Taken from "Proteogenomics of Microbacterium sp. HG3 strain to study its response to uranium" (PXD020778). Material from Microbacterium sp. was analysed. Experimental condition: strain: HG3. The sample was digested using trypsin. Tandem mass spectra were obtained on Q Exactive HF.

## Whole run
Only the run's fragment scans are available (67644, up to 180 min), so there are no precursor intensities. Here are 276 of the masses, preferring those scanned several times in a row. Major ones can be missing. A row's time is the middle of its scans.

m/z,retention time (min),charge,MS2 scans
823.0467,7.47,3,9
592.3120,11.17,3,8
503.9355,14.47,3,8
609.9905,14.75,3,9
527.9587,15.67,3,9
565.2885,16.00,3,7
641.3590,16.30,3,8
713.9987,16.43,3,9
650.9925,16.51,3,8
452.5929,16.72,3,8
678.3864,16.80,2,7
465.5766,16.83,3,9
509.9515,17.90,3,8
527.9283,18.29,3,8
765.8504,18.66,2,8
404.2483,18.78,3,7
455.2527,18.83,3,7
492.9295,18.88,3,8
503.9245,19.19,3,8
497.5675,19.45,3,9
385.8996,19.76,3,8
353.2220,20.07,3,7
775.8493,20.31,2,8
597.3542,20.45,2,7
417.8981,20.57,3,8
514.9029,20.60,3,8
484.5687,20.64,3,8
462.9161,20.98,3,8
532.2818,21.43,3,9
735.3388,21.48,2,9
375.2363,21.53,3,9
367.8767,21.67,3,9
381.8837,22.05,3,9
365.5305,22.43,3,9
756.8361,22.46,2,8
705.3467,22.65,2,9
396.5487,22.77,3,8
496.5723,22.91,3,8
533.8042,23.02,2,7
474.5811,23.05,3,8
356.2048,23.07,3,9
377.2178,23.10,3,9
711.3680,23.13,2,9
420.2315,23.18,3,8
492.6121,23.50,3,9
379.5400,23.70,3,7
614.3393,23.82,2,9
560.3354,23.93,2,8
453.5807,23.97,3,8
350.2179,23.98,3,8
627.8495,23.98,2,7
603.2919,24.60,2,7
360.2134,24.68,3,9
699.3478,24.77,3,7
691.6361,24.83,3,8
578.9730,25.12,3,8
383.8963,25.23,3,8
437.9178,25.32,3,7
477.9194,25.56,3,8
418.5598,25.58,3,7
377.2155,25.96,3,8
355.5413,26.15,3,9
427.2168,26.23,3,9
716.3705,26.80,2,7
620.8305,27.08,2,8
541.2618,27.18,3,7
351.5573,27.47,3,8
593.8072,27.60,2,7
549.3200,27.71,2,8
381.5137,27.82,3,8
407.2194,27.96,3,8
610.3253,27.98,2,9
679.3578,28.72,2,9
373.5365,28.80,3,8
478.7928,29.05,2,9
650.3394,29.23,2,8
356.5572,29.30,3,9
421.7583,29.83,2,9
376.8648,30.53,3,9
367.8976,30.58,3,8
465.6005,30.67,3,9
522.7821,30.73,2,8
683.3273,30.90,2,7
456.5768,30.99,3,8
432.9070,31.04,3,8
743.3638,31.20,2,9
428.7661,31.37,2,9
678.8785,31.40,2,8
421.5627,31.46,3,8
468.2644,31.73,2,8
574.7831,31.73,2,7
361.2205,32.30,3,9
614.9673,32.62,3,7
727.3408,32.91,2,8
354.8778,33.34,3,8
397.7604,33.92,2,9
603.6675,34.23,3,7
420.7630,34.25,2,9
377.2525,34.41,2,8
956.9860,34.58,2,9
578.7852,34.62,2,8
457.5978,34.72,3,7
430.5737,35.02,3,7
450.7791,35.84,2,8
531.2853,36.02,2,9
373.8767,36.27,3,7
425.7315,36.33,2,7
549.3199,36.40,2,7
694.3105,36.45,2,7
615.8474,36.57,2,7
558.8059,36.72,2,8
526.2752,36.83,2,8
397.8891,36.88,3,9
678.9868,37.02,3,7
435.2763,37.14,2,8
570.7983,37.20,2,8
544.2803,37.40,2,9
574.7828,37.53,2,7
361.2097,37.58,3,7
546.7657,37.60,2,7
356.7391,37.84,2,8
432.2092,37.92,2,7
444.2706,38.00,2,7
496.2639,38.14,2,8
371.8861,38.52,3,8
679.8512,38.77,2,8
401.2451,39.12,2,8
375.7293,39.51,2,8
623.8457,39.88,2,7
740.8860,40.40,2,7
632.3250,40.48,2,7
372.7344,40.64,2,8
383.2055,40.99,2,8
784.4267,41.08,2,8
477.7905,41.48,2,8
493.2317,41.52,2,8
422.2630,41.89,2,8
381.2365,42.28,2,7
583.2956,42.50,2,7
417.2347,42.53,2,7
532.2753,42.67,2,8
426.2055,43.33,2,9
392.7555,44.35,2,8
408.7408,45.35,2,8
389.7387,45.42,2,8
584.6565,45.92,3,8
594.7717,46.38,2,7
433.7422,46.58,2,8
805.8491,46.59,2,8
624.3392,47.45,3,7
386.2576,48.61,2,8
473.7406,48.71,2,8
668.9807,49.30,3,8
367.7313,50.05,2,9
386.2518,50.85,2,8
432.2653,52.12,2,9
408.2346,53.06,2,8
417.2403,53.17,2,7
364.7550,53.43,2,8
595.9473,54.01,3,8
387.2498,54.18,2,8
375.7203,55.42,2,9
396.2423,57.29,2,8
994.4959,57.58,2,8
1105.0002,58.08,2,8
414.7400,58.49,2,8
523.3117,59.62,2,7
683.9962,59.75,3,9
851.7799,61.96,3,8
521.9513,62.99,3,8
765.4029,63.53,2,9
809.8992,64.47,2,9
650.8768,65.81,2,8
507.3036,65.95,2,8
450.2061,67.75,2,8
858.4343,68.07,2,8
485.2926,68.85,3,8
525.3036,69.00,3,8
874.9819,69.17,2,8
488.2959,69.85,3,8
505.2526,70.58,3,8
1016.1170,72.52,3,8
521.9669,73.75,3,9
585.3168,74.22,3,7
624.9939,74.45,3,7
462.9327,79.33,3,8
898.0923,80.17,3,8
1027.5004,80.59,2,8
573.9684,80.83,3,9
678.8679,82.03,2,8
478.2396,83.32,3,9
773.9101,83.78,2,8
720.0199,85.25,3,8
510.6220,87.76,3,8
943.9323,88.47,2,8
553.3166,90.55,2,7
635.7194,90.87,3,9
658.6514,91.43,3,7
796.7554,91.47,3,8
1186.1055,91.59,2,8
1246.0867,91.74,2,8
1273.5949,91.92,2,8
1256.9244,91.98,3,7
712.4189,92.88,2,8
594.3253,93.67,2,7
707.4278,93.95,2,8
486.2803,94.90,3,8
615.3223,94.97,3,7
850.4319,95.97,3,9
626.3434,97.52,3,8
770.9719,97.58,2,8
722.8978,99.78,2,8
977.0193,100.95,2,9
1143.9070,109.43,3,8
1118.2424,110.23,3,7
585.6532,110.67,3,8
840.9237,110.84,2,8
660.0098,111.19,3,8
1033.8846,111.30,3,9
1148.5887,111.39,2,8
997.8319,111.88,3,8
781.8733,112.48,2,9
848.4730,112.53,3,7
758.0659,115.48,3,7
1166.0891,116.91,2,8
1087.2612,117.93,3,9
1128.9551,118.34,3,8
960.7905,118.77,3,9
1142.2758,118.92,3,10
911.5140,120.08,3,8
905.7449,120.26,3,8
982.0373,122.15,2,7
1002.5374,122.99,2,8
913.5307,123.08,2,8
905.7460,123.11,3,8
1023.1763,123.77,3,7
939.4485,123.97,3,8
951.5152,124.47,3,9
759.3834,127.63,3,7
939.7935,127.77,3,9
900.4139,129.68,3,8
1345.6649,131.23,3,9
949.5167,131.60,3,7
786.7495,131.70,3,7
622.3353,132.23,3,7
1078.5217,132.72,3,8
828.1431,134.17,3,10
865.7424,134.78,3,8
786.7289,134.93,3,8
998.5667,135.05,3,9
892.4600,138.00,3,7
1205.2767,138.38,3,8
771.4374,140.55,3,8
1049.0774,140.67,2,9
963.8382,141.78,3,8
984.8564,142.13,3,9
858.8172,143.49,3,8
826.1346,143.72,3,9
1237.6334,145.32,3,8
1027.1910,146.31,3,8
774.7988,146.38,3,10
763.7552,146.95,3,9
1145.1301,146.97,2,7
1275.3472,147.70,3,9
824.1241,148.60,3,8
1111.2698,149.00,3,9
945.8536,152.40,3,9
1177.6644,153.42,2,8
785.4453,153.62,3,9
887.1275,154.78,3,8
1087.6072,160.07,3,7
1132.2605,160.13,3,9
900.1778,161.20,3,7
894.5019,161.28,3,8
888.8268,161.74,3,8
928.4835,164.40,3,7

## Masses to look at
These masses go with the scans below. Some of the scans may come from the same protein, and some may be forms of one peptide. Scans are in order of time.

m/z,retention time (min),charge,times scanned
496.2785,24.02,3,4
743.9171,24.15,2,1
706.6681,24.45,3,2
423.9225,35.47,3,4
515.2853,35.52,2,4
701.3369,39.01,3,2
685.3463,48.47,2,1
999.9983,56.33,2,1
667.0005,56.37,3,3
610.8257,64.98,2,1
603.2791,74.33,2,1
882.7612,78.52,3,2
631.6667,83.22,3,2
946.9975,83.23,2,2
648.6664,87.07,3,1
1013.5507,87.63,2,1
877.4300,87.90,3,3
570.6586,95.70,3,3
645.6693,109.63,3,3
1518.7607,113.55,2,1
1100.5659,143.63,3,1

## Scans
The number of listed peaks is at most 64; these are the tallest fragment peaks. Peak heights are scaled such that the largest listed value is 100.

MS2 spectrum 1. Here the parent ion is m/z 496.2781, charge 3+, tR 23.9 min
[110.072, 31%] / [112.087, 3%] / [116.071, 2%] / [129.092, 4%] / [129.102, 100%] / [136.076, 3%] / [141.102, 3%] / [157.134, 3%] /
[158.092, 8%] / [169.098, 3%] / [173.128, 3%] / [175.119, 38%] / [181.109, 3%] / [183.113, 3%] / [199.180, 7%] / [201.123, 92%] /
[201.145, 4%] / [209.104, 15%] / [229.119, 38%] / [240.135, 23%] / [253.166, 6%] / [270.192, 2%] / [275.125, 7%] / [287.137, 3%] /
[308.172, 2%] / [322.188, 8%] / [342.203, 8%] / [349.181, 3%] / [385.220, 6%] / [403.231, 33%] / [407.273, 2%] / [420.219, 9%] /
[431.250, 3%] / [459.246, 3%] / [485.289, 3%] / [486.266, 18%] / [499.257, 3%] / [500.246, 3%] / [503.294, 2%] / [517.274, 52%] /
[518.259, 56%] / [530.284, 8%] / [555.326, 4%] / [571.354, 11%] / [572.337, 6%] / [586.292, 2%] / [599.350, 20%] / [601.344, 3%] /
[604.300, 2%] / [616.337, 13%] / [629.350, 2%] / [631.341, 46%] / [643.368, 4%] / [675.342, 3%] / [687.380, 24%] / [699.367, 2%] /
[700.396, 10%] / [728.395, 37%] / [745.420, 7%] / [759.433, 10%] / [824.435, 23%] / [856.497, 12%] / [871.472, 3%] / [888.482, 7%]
Ions assigned:
R-NH3 immonium: 112.087
y1-NH3: 158.092
y1: 175.119
b2-NH3: 253.166
b2: 270.192
y2-NH3: 287.137
b3: 385.220
y3: 403.231
b8^2: 485.289
b4: 486.266
y4-H2O: 500.246
y4: 518.259
a5: 571.354
b5: 599.350
y5: 631.341
y11^2: 687.380
a6: 700.396
b6: 728.395
y6: 759.433
b7: 856.497
y7: 888.482
Candidate peptides:
1. LRDTIEKLDVER - 99%
Probably mixed in: DLILAHHAVPASSR, charge 3, m/z 496.28; its peaks: b2 229.119, b3 342.203, y3 349.181, y4 420.219, y5 517.274, y8 824.435

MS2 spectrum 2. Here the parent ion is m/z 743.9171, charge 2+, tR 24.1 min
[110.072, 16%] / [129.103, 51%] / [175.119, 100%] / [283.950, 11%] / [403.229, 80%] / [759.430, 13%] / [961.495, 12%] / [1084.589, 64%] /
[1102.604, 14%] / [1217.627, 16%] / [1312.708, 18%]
Same neutral mass as scan 1, in a different charge state and at about the same time. The peaks in common include that scan's y1, y3 and y6.
Ions assigned:
y1: 175.119
y3: 403.229
y6: 759.430
b9: 1084.589
y9: 1102.604
y10: 1217.627
b11: 1312.708
Candidate peptides:
1. LRDTIEKLDVER - 90%

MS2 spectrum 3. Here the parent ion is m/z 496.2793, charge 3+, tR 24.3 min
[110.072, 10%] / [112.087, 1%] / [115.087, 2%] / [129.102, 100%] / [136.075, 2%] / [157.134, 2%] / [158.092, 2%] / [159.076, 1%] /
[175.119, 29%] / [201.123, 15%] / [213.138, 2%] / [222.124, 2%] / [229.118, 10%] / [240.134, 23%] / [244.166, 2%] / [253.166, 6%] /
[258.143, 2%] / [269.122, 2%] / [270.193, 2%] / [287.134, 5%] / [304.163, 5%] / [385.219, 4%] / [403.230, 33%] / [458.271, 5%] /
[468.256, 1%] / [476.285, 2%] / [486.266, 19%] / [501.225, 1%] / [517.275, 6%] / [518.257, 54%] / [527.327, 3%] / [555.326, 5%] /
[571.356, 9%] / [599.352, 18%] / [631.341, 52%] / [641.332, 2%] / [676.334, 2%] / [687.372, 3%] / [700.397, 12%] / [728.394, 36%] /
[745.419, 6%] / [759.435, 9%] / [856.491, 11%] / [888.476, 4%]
Same neutral mass as scan 2, at another charge and at about the same time. The peaks in common include scan 2's y1, y3 and y6.
Ions assigned:
R-NH3 immonium: 112.087
y1-NH3: 158.092
y1: 175.119
internal-LD-CO: 201.123
internal-LD: 229.118
internal-EK-H2O: 240.134
b2-NH3: 253.166
internal-EK: 258.143
b2: 270.193
y2-NH3: 287.134
y2: 304.163
b3: 385.219
y3: 403.230
a4: 458.271
b4-H2O: 468.256
b8-H2O^2: 476.285
b4: 486.266
y4-NH3: 501.225
y4: 518.257
a5: 571.356
b5: 599.352
y5: 631.341
y11^2: 687.372
a6: 700.397
b6: 728.394
y6: 759.435
b7: 856.491
y7: 888.476
Candidate peptides:
1. LRDTIEKLDVER - 99%

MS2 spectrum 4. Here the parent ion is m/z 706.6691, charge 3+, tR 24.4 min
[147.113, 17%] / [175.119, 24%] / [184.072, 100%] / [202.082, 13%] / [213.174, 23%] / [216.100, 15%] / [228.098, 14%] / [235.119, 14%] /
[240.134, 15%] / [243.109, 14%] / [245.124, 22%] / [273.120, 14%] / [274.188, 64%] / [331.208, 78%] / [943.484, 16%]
Ions assigned:
y1: 175.119
b3-H2O: 184.072
b3: 202.082
a4: 245.124
b4: 273.120
y2: 274.188
y3: 331.208
Candidate peptides:
1. GSGAASLQGM[+15.9949]APVREDEDGVR - 70%
2. GSGATSLQGMAPVREDDDGVR - 20%

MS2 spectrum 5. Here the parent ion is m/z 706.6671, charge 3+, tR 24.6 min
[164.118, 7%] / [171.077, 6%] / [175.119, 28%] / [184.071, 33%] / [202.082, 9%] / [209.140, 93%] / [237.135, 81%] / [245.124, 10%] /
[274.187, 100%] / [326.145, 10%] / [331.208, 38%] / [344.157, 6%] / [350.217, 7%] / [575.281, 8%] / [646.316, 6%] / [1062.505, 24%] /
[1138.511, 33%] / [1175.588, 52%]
Ions assigned:
y1: 175.119
b3-H2O: 184.071
b3: 202.082
y2: 274.187
b5-H2O: 326.145
y3: 331.208
b5: 344.157
y5: 575.281
Candidate peptides:
1. GSGAASLQGM[+15.9949]APVREDEDGVR - 90%
Probably mixed in: HVISSLEAEEAAR, charge 2, m/z 706.36; its peaks: b2 237.135, b3 350.217, y6 646.316, y10 1062.505, y11 1175.588

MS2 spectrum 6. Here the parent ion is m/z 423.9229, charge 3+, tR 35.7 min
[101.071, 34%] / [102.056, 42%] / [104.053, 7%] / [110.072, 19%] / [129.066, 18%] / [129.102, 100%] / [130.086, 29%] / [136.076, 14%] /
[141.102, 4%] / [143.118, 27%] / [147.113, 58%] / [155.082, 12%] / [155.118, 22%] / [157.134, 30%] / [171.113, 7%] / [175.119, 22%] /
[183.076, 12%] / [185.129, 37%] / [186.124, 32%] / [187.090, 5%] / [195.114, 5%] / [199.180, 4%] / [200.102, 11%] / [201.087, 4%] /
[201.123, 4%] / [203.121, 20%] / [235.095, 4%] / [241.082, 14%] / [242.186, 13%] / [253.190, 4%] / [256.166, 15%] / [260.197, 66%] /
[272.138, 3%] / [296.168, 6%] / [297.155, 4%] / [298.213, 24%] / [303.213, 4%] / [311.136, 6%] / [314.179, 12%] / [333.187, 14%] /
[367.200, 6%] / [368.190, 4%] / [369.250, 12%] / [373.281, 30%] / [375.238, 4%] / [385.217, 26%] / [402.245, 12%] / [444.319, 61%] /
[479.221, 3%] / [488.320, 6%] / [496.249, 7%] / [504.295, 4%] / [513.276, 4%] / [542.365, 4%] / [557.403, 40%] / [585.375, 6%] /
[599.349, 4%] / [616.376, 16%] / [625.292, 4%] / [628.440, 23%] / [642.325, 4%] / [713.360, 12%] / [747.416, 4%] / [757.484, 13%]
Ions assigned:
Q immonium: 101.071
E immonium: 102.056
y1-H2O: 129.102
y1-NH3: 130.086
y1: 147.113
internal-AL-CO: 157.134
internal-EA-H2O: 183.076
internal-AL: 185.129
b2: 186.124
internal-QA: 200.102
internal-EA: 201.087
y2-H2O: 242.186
internal-ALA: 256.166
y2: 260.197
b3-H2O: 296.168
b3-NH3: 297.155
internal-LAI: 298.213
b3: 314.179
b4-NH3: 368.190
internal-ALAI: 369.250
y3: 373.281
b4: 385.217
y4: 444.319
b5-NH3: 496.249
b5: 513.276
y5: 557.403
b6-NH3: 625.292
y6: 628.440
b6: 642.325
b7: 713.360
y7: 757.484
Candidate peptides:
1. GKQAQEALAILK - 99%

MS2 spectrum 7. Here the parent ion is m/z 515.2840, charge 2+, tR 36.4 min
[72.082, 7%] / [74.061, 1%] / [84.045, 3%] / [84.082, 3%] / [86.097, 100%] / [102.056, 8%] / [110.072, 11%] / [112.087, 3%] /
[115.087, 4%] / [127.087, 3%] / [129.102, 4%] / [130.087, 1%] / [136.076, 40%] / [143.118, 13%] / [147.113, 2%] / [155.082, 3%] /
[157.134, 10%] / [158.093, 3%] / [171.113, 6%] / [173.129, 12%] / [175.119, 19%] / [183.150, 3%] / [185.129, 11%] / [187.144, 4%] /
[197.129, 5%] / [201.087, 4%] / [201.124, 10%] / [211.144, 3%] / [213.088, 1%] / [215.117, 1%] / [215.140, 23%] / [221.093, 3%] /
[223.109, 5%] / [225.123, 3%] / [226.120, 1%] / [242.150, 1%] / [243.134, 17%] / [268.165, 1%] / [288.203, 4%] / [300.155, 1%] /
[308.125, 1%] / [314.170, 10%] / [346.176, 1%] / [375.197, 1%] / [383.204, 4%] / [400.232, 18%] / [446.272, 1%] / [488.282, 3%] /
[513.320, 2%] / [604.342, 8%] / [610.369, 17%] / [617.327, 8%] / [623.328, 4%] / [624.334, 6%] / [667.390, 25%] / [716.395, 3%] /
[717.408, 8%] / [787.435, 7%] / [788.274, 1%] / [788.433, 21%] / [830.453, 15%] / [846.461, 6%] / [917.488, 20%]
Ions assigned:
V immonium: 72.082
E-H2O immonium: 84.045
L/I immonium: 86.097
E immonium: 102.056
R-NH3 immonium: 112.087
y1-NH3: 158.093
y1: 175.119
a2: 215.140
b2-H2O: 225.123
b2: 243.134
internal-EAV: 300.155
b3: 314.170
y3: 375.197
y4: 488.282
y5: 617.327
y6: 716.395
y7: 787.435
Candidate peptides:
1. LEAVEIAER - 99%
Probably mixed in: ISYGPLPQR, charge 2, m/z 515.79; its peaks: b2 201.124, y3 400.232, y5 610.369, y6 667.390, y7 830.453, y8 917.488

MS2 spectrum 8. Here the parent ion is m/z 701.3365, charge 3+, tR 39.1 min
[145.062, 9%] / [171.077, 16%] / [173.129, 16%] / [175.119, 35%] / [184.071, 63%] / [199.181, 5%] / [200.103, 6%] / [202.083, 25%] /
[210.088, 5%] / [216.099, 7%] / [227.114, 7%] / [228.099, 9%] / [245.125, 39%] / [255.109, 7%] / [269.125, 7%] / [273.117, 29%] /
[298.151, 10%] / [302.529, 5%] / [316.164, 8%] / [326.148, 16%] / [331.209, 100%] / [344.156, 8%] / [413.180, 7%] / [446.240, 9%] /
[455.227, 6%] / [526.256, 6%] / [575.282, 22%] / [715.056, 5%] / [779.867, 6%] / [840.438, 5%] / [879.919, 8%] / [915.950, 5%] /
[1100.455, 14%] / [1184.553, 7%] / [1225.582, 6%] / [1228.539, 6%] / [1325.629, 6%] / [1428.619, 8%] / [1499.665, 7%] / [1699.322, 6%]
Relative to scan 5, the neutral mass is about 15.99 Da lighter. Recurring here: that scan's b3, b5, y1, y3 and y5.
Ions assigned:
b2: 145.062
y1: 175.119
b3-H2O: 184.071
internal-GAA: 200.103
b3: 202.083
internal-SGA: 216.099
a4: 245.125
b4-H2O: 255.109
b4: 273.117
a5: 316.164
b5-H2O: 326.148
y3: 331.209
b5: 344.156
b6-H2O: 413.180
y4: 446.240
b7-H2O: 526.256
y5: 575.282
y14^2: 779.867
y16^2: 879.919
y11-NH3: 1225.582
Candidate peptides:
1. GSGAASLQGMAPVREDEDGVR - 90%

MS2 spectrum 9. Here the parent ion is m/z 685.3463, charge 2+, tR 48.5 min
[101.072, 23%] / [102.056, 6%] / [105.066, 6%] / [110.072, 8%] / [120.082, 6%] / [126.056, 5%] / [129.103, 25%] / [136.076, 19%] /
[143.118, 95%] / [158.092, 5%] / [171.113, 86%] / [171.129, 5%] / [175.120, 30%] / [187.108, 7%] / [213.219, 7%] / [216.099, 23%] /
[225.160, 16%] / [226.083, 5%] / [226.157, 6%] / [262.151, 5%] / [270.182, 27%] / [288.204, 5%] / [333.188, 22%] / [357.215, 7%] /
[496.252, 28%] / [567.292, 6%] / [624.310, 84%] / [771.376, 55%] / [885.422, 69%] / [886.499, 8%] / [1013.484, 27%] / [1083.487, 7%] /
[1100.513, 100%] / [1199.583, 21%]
Ions assigned:
Q immonium: 101.072
F immonium: 120.082
Y immonium: 136.076
a2: 143.118
y1-NH3: 158.092
b2: 171.113
y1: 175.120
internal-VS: 187.108
internal-SQ: 216.099
y2: 262.151
b3: 270.182
y3: 333.188
b4: 357.215
y4: 496.252
y5: 567.292
y6: 624.310
y7: 771.376
y8: 885.422
y9: 1013.484
y10-NH3: 1083.487
y10: 1100.513
y11: 1199.583
Candidate peptides:
1. GIVSQNFGAYASR - 99%

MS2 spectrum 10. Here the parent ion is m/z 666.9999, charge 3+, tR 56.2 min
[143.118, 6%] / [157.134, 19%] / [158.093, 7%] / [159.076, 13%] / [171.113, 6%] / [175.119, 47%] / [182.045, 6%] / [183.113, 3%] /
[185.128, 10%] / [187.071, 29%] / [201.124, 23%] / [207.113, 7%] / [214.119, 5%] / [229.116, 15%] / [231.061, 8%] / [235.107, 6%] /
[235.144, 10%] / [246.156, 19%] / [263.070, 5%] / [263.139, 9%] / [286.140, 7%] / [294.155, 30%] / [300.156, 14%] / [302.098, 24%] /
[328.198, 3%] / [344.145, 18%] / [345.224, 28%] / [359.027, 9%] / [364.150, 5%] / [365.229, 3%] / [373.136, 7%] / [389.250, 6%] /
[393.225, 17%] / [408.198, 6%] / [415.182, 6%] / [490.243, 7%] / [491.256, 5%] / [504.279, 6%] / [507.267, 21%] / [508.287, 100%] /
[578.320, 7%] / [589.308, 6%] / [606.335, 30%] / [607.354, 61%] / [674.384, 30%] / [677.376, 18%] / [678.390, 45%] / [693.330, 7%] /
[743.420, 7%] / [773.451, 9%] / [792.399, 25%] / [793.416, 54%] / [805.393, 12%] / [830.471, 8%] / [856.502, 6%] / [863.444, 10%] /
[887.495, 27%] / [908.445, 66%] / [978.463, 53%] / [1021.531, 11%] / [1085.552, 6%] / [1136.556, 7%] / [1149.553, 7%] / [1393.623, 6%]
Ions assigned:
internal-VA-CO: 143.118
y1-NH3: 158.093
internal-AD-CO: 159.076
internal-VA: 171.113
y1: 175.119
internal-AD: 187.071
internal-VN: 214.119
internal-DD: 231.061
internal-VY-CO: 235.144
y2: 246.156
internal-VY: 263.139
internal-VAD: 286.140
b3: 294.155
internal-ADL: 300.156
internal-DAD: 302.098
y3-NH3: 328.198
internal-DLD: 344.145
y3: 345.224
a4: 365.229
internal-ADAD: 373.136
b4: 393.225
internal-GHVN: 408.198
internal-DADL: 415.182
b5-NH3: 490.243
y4-NH3: 491.256
b5: 507.267
y4: 508.287
b6-NH3: 589.308
b6: 606.335
y5: 607.354
b7: 677.376
y6: 678.390
b8: 792.399
y7: 793.416
b9: 863.444
y8: 908.445
b10: 978.463
y9: 1021.531
y10: 1136.556
Candidate peptides:
1. VGHVNVADADLDDAVYVAR - 99%

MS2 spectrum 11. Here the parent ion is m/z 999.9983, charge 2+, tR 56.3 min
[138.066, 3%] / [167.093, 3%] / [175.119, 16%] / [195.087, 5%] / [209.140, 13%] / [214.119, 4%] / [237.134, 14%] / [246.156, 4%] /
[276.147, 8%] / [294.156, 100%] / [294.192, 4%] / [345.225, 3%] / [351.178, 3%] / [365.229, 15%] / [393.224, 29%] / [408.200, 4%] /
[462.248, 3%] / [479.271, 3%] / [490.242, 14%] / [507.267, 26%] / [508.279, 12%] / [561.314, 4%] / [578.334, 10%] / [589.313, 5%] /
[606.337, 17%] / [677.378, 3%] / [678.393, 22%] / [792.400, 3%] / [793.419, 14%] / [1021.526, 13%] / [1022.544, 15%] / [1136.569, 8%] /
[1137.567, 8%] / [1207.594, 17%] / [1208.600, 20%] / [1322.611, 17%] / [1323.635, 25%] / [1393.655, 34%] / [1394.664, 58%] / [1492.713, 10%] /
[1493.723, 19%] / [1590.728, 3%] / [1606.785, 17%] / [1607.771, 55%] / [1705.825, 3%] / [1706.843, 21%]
The same neutral mass as scan 10, in a different charge state and at about the same time. The peaks in common include scan 10's b8, y1, y2, y3, y6, y7, y9 and y10.
Ions assigned:
internal-GH-CO: 167.093
y1: 175.119
internal-GH: 195.087
internal-HV-CO: 209.140
internal-VN: 214.119
internal-HV: 237.134
y2: 246.156
b3-H2O: 276.147
b3: 294.156
y3: 345.225
internal-HVN: 351.178
a4: 365.229
b4: 393.224
internal-GHVN: 408.200
a5: 479.271
b5-NH3: 490.242
b5: 507.267
b6-NH3: 589.313
b6: 606.337
b7: 677.378
y6: 678.393
b8: 792.400
y7: 793.419
y9: 1021.526
y10: 1136.569
y10+i: 1137.567
y11: 1207.594
y11+i: 1208.600
y12: 1322.611
y13: 1393.655
y14: 1492.713
y15: 1606.785
y16: 1705.825
Candidate peptides:
1. VGHVNVADADLDDAVYVAR - 99%

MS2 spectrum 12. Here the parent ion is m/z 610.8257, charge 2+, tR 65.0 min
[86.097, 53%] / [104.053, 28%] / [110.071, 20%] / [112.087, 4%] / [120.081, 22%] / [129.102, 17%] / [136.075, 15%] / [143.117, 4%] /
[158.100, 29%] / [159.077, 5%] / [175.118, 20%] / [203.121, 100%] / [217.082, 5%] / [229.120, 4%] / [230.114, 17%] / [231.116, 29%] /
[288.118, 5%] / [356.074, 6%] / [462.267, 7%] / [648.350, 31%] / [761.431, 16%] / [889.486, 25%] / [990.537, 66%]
Ions assigned:
L/I immonium: 86.097
M immonium: 104.053
R-NH3 immonium: 112.087
internal-TG: 159.077
y1: 175.118
a2: 203.121
internal-TGA: 230.114
b2: 231.116
y4: 462.267
y5: 648.350
y6: 761.431
y8: 889.486
y9: 990.537
Candidate peptides:
1. MVTGALWSVTR - 99%

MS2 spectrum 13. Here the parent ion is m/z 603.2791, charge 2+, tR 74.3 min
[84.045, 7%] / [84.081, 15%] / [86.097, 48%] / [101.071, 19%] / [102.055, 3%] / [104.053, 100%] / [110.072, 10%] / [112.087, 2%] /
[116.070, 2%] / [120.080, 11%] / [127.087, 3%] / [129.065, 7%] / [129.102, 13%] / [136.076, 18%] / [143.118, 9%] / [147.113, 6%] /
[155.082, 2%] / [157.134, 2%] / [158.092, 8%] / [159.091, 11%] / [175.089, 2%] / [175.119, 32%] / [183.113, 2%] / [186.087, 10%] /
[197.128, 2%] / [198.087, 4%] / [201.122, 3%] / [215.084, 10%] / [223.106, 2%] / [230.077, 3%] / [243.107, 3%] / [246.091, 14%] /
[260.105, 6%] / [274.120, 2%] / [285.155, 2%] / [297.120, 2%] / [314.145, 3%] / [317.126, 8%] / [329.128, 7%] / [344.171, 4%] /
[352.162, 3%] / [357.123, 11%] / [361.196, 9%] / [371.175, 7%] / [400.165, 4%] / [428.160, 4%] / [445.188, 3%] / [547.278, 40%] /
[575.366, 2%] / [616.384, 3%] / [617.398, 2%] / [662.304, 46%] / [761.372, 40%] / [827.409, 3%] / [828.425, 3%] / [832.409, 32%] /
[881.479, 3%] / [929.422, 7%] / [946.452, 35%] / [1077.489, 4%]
Ions assigned:
a2: 101.071
M immonium: 104.053
R-NH3 immonium: 112.087
b2: 129.065
y1-NH3: 158.092
W immonium: 159.091
y1: 175.119
internal-NA: 186.087
internal-MN: 246.091
b3: 260.105
internal-NAV: 285.155
internal-AMN: 317.126
y2-NH3: 344.171
b4-NH3: 357.123
y2: 361.196
b5-NH3: 428.160
b5: 445.188
y3: 547.278
y4: 662.304
y5: 761.372
y6: 832.409
y7-NH3: 929.422
y7: 946.452
y8: 1077.489
Candidate peptides:
1. GAMNAVDWWR - 99%

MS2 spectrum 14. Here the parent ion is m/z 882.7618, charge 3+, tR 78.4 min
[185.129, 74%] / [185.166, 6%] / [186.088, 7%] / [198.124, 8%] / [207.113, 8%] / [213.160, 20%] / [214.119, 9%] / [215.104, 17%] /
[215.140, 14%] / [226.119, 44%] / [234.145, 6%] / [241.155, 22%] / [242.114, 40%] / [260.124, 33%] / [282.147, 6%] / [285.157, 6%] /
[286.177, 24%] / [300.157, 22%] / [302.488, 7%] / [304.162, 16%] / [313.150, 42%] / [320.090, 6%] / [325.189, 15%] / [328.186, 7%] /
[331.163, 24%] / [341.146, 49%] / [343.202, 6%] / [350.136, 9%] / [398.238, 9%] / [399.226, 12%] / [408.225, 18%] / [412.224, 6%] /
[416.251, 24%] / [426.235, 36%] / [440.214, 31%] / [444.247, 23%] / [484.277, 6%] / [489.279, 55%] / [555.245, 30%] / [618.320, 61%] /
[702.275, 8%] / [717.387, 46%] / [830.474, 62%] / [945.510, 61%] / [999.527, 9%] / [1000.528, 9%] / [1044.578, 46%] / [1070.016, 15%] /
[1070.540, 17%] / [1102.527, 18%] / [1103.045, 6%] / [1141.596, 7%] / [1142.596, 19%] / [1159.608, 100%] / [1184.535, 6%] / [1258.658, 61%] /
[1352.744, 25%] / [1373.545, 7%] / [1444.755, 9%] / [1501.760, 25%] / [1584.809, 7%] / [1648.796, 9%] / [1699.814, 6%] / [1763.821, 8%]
Ions assigned:
b2: 185.129
internal-LV-CO: 185.166
internal-PQ-CO: 198.124
internal-LV: 213.160
internal-DV: 215.104
internal-LT: 215.140
internal-PQ: 226.119
internal-TGT-H2O: 242.114
internal-TGT: 260.124
b3: 286.177
y2: 304.162
internal-DM[+15.9949]G: 320.090
b4-H2O: 325.189
internal-VDL: 328.186
internal-PQD: 341.146
b4: 343.202
internal-LVEG: 399.226
a5: 416.251
b5-H2O: 426.235
internal-PQDV: 440.214
b5: 444.247
y4: 489.279
internal-PQDVD: 555.245
y5: 618.320
internal-PQDVDM[+15.9949]: 702.275
y6: 717.387
y7: 830.474
y8: 945.510
y9: 1044.578
y10-H2O: 1141.596
y10: 1159.608
b12-H2O: 1184.535
y11: 1258.658
y12: 1444.755
y13: 1501.760
y14-CH4SO: 1584.809
y14: 1648.796
y15: 1763.821
Candidate peptides:
1. ALTGTPQDVDM[+15.9949]GWVDVDLVEGKER - 99%

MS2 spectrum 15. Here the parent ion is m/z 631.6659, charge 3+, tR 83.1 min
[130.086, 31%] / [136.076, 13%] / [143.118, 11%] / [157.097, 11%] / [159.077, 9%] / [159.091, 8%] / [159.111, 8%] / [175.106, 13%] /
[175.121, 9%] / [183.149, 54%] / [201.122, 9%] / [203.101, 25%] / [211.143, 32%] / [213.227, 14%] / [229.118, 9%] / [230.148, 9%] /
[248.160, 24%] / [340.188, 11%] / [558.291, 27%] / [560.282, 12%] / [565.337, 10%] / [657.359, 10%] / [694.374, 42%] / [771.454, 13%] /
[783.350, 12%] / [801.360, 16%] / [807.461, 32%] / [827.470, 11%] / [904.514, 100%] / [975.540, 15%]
Ions assigned:
y1-NH3: 130.086
a2: 175.106
internal-PL-CO: 183.149
y4-NH3^2: 201.122
b2: 203.101
internal-PL: 211.143
internal-ID: 229.118
y2-H2O: 230.148
y2: 248.160
internal-PLE: 340.188
internal-PLEFA: 558.291
y5: 565.337
internal-PLEFAV: 657.359
y6: 694.374
b8-H2O: 801.360
y7: 807.461
y8: 904.514
y9: 975.540
Candidate peptides:
1. TTIDAETSVAPLEFAVTK - 90%

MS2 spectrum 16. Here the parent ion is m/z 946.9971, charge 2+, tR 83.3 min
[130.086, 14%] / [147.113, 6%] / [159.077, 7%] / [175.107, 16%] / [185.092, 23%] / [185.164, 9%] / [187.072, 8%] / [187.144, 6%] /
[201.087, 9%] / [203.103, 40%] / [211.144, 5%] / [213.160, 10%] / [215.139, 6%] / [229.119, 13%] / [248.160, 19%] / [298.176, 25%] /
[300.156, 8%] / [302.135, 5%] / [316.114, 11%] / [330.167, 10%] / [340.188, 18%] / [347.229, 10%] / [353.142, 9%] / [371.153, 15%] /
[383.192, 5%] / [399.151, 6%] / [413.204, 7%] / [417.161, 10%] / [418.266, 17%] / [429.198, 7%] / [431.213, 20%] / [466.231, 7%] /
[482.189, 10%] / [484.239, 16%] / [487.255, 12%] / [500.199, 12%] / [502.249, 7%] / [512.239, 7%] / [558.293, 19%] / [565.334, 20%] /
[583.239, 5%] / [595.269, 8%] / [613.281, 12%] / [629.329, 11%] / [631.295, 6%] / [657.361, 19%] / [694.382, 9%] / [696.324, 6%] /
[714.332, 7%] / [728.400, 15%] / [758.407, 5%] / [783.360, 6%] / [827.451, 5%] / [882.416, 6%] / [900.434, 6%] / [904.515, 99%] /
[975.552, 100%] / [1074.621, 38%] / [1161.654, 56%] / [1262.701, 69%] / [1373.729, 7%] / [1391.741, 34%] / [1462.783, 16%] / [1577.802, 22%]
The same neutral mass as scan 15, in a different charge state and at about the same time. Shared peaks include that scan's b2, y2, y5, y6, y8 and y9.
Ions assigned:
y1-NH3: 130.086
y1: 147.113
internal-DA-CO: 159.077
a2: 175.107
b2-H2O: 185.092
internal-DA: 187.072
internal-TI-CO: 187.144
internal-AE: 201.087
b2: 203.103
internal-PL: 211.144
internal-TI: 215.139
internal-ID: 229.119
y2: 248.160
b3-H2O: 298.176
internal-IDA: 300.156
internal-AET: 302.135
internal-DAE: 316.114
internal-TID: 330.167
internal-PLE: 340.188
y3: 347.229
b4-H2O: 413.204
internal-DAET: 417.161
y4: 418.266
internal-IDAE: 429.198
b4: 431.213
b5-H2O: 484.239
internal-PLEF: 487.255
b5: 502.249
internal-PLEFA: 558.293
y5: 565.334
b6-H2O: 613.281
b6: 631.295
internal-PLEFAV: 657.361
y6: 694.382
b7-H2O: 714.332
b9-H2O: 900.434
y8: 904.515
y9: 975.552
y10: 1074.621
y11: 1161.654
y12: 1262.701
y13-H2O: 1373.729
y13: 1391.741
y14: 1462.783
y15: 1577.802
Candidate peptides:
1. TTIDAETSVAPLEFAVTK - 99%

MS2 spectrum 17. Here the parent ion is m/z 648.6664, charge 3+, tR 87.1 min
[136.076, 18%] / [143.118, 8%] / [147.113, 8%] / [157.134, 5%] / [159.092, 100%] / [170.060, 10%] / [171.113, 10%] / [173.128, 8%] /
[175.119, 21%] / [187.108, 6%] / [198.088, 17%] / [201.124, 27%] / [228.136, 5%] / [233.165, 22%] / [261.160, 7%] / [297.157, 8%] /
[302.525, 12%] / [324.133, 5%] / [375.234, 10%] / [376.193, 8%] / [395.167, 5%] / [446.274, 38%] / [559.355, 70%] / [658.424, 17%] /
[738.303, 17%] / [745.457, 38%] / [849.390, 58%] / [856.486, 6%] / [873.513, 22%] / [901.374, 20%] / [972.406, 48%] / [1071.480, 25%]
Ions assigned:
Y immonium: 136.076
internal-AV-CO: 143.118
internal-AV: 171.113
y1: 175.119
internal-SV: 187.108
a2: 201.124
internal-VQ: 228.136
y3: 375.234
internal-EHQ: 395.167
y4: 446.274
y5: 559.355
y6: 658.424
b6: 738.303
y7: 745.457
y8-NH3: 856.486
y8: 873.513
b7: 901.374
b8: 972.406
b9: 1071.480
Candidate peptides:
1. DLDEHQYAVQSVLASLR - 99%

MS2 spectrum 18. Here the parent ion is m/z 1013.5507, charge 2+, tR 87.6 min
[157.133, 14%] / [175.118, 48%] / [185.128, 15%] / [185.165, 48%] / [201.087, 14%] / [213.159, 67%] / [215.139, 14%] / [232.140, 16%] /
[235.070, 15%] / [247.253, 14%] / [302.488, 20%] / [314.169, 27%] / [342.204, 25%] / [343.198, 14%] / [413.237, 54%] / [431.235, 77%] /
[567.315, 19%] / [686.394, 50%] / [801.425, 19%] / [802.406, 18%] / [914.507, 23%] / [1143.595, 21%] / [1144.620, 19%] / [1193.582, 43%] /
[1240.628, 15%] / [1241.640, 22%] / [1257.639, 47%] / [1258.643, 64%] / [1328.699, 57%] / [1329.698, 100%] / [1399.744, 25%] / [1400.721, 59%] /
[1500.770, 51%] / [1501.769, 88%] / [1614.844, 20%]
Ions assigned:
internal-AL-CO: 157.133
y1: 175.118
internal-AL: 185.128
a2: 185.165
internal-EA: 201.087
b2: 213.159
internal-LT: 215.139
y2: 232.140
internal-LEA: 314.169
b3: 342.204
internal-TQI: 343.198
b4: 413.237
y4: 431.235
y7: 686.394
y8: 801.425
y9: 914.507
y11: 1143.595
y12-NH3: 1240.628
y12-NH3+i: 1241.640
y12: 1257.639
y12+i: 1258.643
y13: 1328.699
y14: 1399.744
y15: 1500.770
y15+i: 1501.769
Candidate peptides:
1. VLEALTAANTQIDAAIAQGR - 99%

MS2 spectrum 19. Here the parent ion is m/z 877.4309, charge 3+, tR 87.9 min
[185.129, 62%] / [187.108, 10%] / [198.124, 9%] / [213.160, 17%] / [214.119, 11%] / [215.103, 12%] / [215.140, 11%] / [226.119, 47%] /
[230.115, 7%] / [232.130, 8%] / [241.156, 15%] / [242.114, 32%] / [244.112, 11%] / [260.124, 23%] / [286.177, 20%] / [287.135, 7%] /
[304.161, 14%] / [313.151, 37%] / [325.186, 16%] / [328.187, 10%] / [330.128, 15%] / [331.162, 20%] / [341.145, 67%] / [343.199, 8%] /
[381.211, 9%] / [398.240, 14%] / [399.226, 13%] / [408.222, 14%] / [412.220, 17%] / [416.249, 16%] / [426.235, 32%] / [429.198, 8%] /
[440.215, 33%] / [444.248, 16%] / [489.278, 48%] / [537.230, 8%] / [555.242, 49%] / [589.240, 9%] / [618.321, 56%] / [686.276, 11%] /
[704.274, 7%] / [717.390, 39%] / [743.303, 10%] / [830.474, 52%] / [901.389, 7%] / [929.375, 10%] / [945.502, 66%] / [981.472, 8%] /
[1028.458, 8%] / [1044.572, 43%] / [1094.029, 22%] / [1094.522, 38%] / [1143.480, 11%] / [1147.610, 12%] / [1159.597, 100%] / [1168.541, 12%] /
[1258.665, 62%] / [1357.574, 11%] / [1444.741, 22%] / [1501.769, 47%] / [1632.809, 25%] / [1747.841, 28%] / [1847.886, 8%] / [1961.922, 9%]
Compared with scan 14, the neutral mass is about 15.99 Da lighter. Shared peaks include scan 14's y6, y7, y8, y9, y10, y11, y12 and y13. Moved by the same mass: that scan's y14 to 1632.809, y15 to 1747.841.
Ions assigned:
b2: 185.129
internal-DV-CO: 187.108
internal-PQ-CO: 198.124
internal-LV: 213.160
internal-DV: 215.103
internal-LT: 215.140
internal-PQ: 226.119
internal-TGT-H2O: 242.114
internal-TGT: 260.124
b3: 286.177
y2-NH3: 287.135
y2: 304.161
b4-H2O: 325.186
internal-VDL: 328.187
internal-DVD: 330.128
internal-PQD: 341.145
b4: 343.199
internal-LVEG: 399.226
a5: 416.249
b5-H2O: 426.235
internal-VDVD: 429.198
internal-PQDV: 440.215
b5: 444.248
y4: 489.278
internal-PQDVD: 555.242
y5: 618.321
y6: 717.390
y7: 830.474
y8: 945.502
y17^2: 981.472
y9: 1044.572
y19^2: 1094.029
y19^2+i: 1094.522
y10: 1159.597
b12-H2O: 1168.541
y11: 1258.665
y12: 1444.741
y13: 1501.769
y14: 1632.809
y15: 1747.841
y17: 1961.922
Candidate peptides:
1. ALTGTPQDVDMGWVDVDLVEGKER - 99%

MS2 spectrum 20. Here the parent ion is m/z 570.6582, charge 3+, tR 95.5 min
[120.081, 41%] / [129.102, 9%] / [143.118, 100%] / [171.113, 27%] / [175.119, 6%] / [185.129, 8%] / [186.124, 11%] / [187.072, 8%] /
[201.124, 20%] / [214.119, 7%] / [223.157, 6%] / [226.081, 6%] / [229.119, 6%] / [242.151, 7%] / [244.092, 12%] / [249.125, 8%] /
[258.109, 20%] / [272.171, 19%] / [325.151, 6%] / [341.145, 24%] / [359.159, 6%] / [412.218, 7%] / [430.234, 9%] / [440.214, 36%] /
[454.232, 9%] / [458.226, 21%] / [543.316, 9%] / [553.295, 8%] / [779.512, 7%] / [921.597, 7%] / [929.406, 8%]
Ions assigned: none
Candidate peptides: no confident match

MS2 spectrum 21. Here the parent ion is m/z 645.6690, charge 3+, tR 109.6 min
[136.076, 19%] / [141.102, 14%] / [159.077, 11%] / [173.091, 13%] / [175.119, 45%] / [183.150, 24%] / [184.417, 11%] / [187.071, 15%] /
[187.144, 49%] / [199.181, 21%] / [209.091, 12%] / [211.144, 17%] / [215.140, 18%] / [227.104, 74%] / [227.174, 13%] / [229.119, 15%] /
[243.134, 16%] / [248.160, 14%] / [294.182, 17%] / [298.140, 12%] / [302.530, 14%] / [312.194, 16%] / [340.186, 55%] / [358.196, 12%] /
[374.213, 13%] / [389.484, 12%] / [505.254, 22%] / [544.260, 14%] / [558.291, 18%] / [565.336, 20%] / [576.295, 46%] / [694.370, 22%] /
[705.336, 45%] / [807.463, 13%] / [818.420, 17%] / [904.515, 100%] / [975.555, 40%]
Relative to scan 16, the neutral mass is about 42.01 Da heavier. Recurring here: scan 16's y2, y5, y6, y8 and y9. Shifted by that mass: that scan's b5 to 544.260.
Ions assigned:
internal-DA-CO: 159.077
internal-PL-CO: 183.150
internal-DA: 187.071
internal-TI-CO: 187.144
internal-PL: 211.144
internal-TI: 215.140
b2-H2O: 227.104
internal-ID: 229.119
internal-LE: 243.134
y2: 248.160
b3-H2O: 340.186
b3: 358.196
b5: 544.260
internal-PLEFA: 558.291
y5: 565.336
y6: 694.370
y7: 807.463
y8: 904.515
y9: 975.555
Candidate peptides:
1. [+42.0106]-TTIDAETSVAPLEFAVTK - 90%

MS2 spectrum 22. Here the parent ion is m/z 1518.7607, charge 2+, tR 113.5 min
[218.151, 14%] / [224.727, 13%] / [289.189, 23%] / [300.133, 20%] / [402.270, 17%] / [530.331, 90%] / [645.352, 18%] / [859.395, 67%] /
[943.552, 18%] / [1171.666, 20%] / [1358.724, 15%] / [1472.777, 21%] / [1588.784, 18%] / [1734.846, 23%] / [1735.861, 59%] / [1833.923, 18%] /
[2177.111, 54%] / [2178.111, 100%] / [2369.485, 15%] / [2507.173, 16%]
Ions assigned:
y2: 218.151
y3: 289.189
b3-H2O: 300.133
y4: 402.270
y6: 530.331
y7: 645.352
b9: 859.395
y10: 943.552
y12: 1171.666
y15: 1472.777
y17: 1734.846
y17+i: 1735.861
y18: 1833.923
y21: 2177.111
y21+i: 2178.111
Candidate peptides:
1. VSMELGGNAPFVVFDDADLDKAVDGALAAK as its M+1 isotope - 90%

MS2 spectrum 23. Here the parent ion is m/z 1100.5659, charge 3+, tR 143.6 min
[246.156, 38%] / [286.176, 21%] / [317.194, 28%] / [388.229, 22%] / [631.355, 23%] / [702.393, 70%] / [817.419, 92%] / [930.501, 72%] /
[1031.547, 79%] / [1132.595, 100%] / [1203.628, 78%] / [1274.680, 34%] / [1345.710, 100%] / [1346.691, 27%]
Ions assigned:
y2: 246.156
b3: 286.176
y3: 317.194
y4: 388.229
y7: 631.355
y8: 702.393
y9: 817.419
y10: 930.501
y11: 1031.547
y12: 1132.595
y13: 1203.628
y14: 1274.680
y15: 1345.710
Candidate peptides:
1. ALTGGLSSTATFTQFADATIAAATTLDAATAAAAR - 90%

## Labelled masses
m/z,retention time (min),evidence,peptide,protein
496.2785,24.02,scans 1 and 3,LRDTIEKLDVER,-
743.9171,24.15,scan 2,LRDTIEKLDVER,-
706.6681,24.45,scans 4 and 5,GSGAASLQGM[+15.9949]APVREDEDGVR,-
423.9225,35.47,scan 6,GKQAQEALAILK,rplV
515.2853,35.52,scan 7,LEAVEIAER,-
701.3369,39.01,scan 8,GSGAASLQGMAPVREDEDGVR,-
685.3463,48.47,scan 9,GIVSQNFGAYASR,-
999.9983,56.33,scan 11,VGHVNVADADLDDAVYVAR,-
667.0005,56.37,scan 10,VGHVNVADADLDDAVYVAR,-
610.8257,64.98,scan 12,MVTGALWSVTR,-
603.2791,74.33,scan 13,GAMNAVDWWR,fmt
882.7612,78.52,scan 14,ALTGTPQDVDM[+15.9949]GWVDVDLVEGKER,-
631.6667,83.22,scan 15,TTIDAETSVAPLEFAVTK,-
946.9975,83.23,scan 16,TTIDAETSVAPLEFAVTK,-
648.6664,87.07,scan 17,DLDEHQYAVQSVLASLR,isochorismate synthase (A0AAD3X336)
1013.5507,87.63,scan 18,VLEALTAANTQIDAAIAQGR,-
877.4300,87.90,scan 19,ALTGTPQDVDMGWVDVDLVEGKER,-
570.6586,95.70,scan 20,unlabelled,-
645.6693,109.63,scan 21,[+42.0106]-TTIDAETSVAPLEFAVTK,-
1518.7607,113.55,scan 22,VSMELGGNAPFVVFDDADLDKAVDGALAAK as its M+1 isotope,-
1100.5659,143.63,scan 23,ALTGGLSSTATFTQFADATIAAATTLDAATAAAAR,-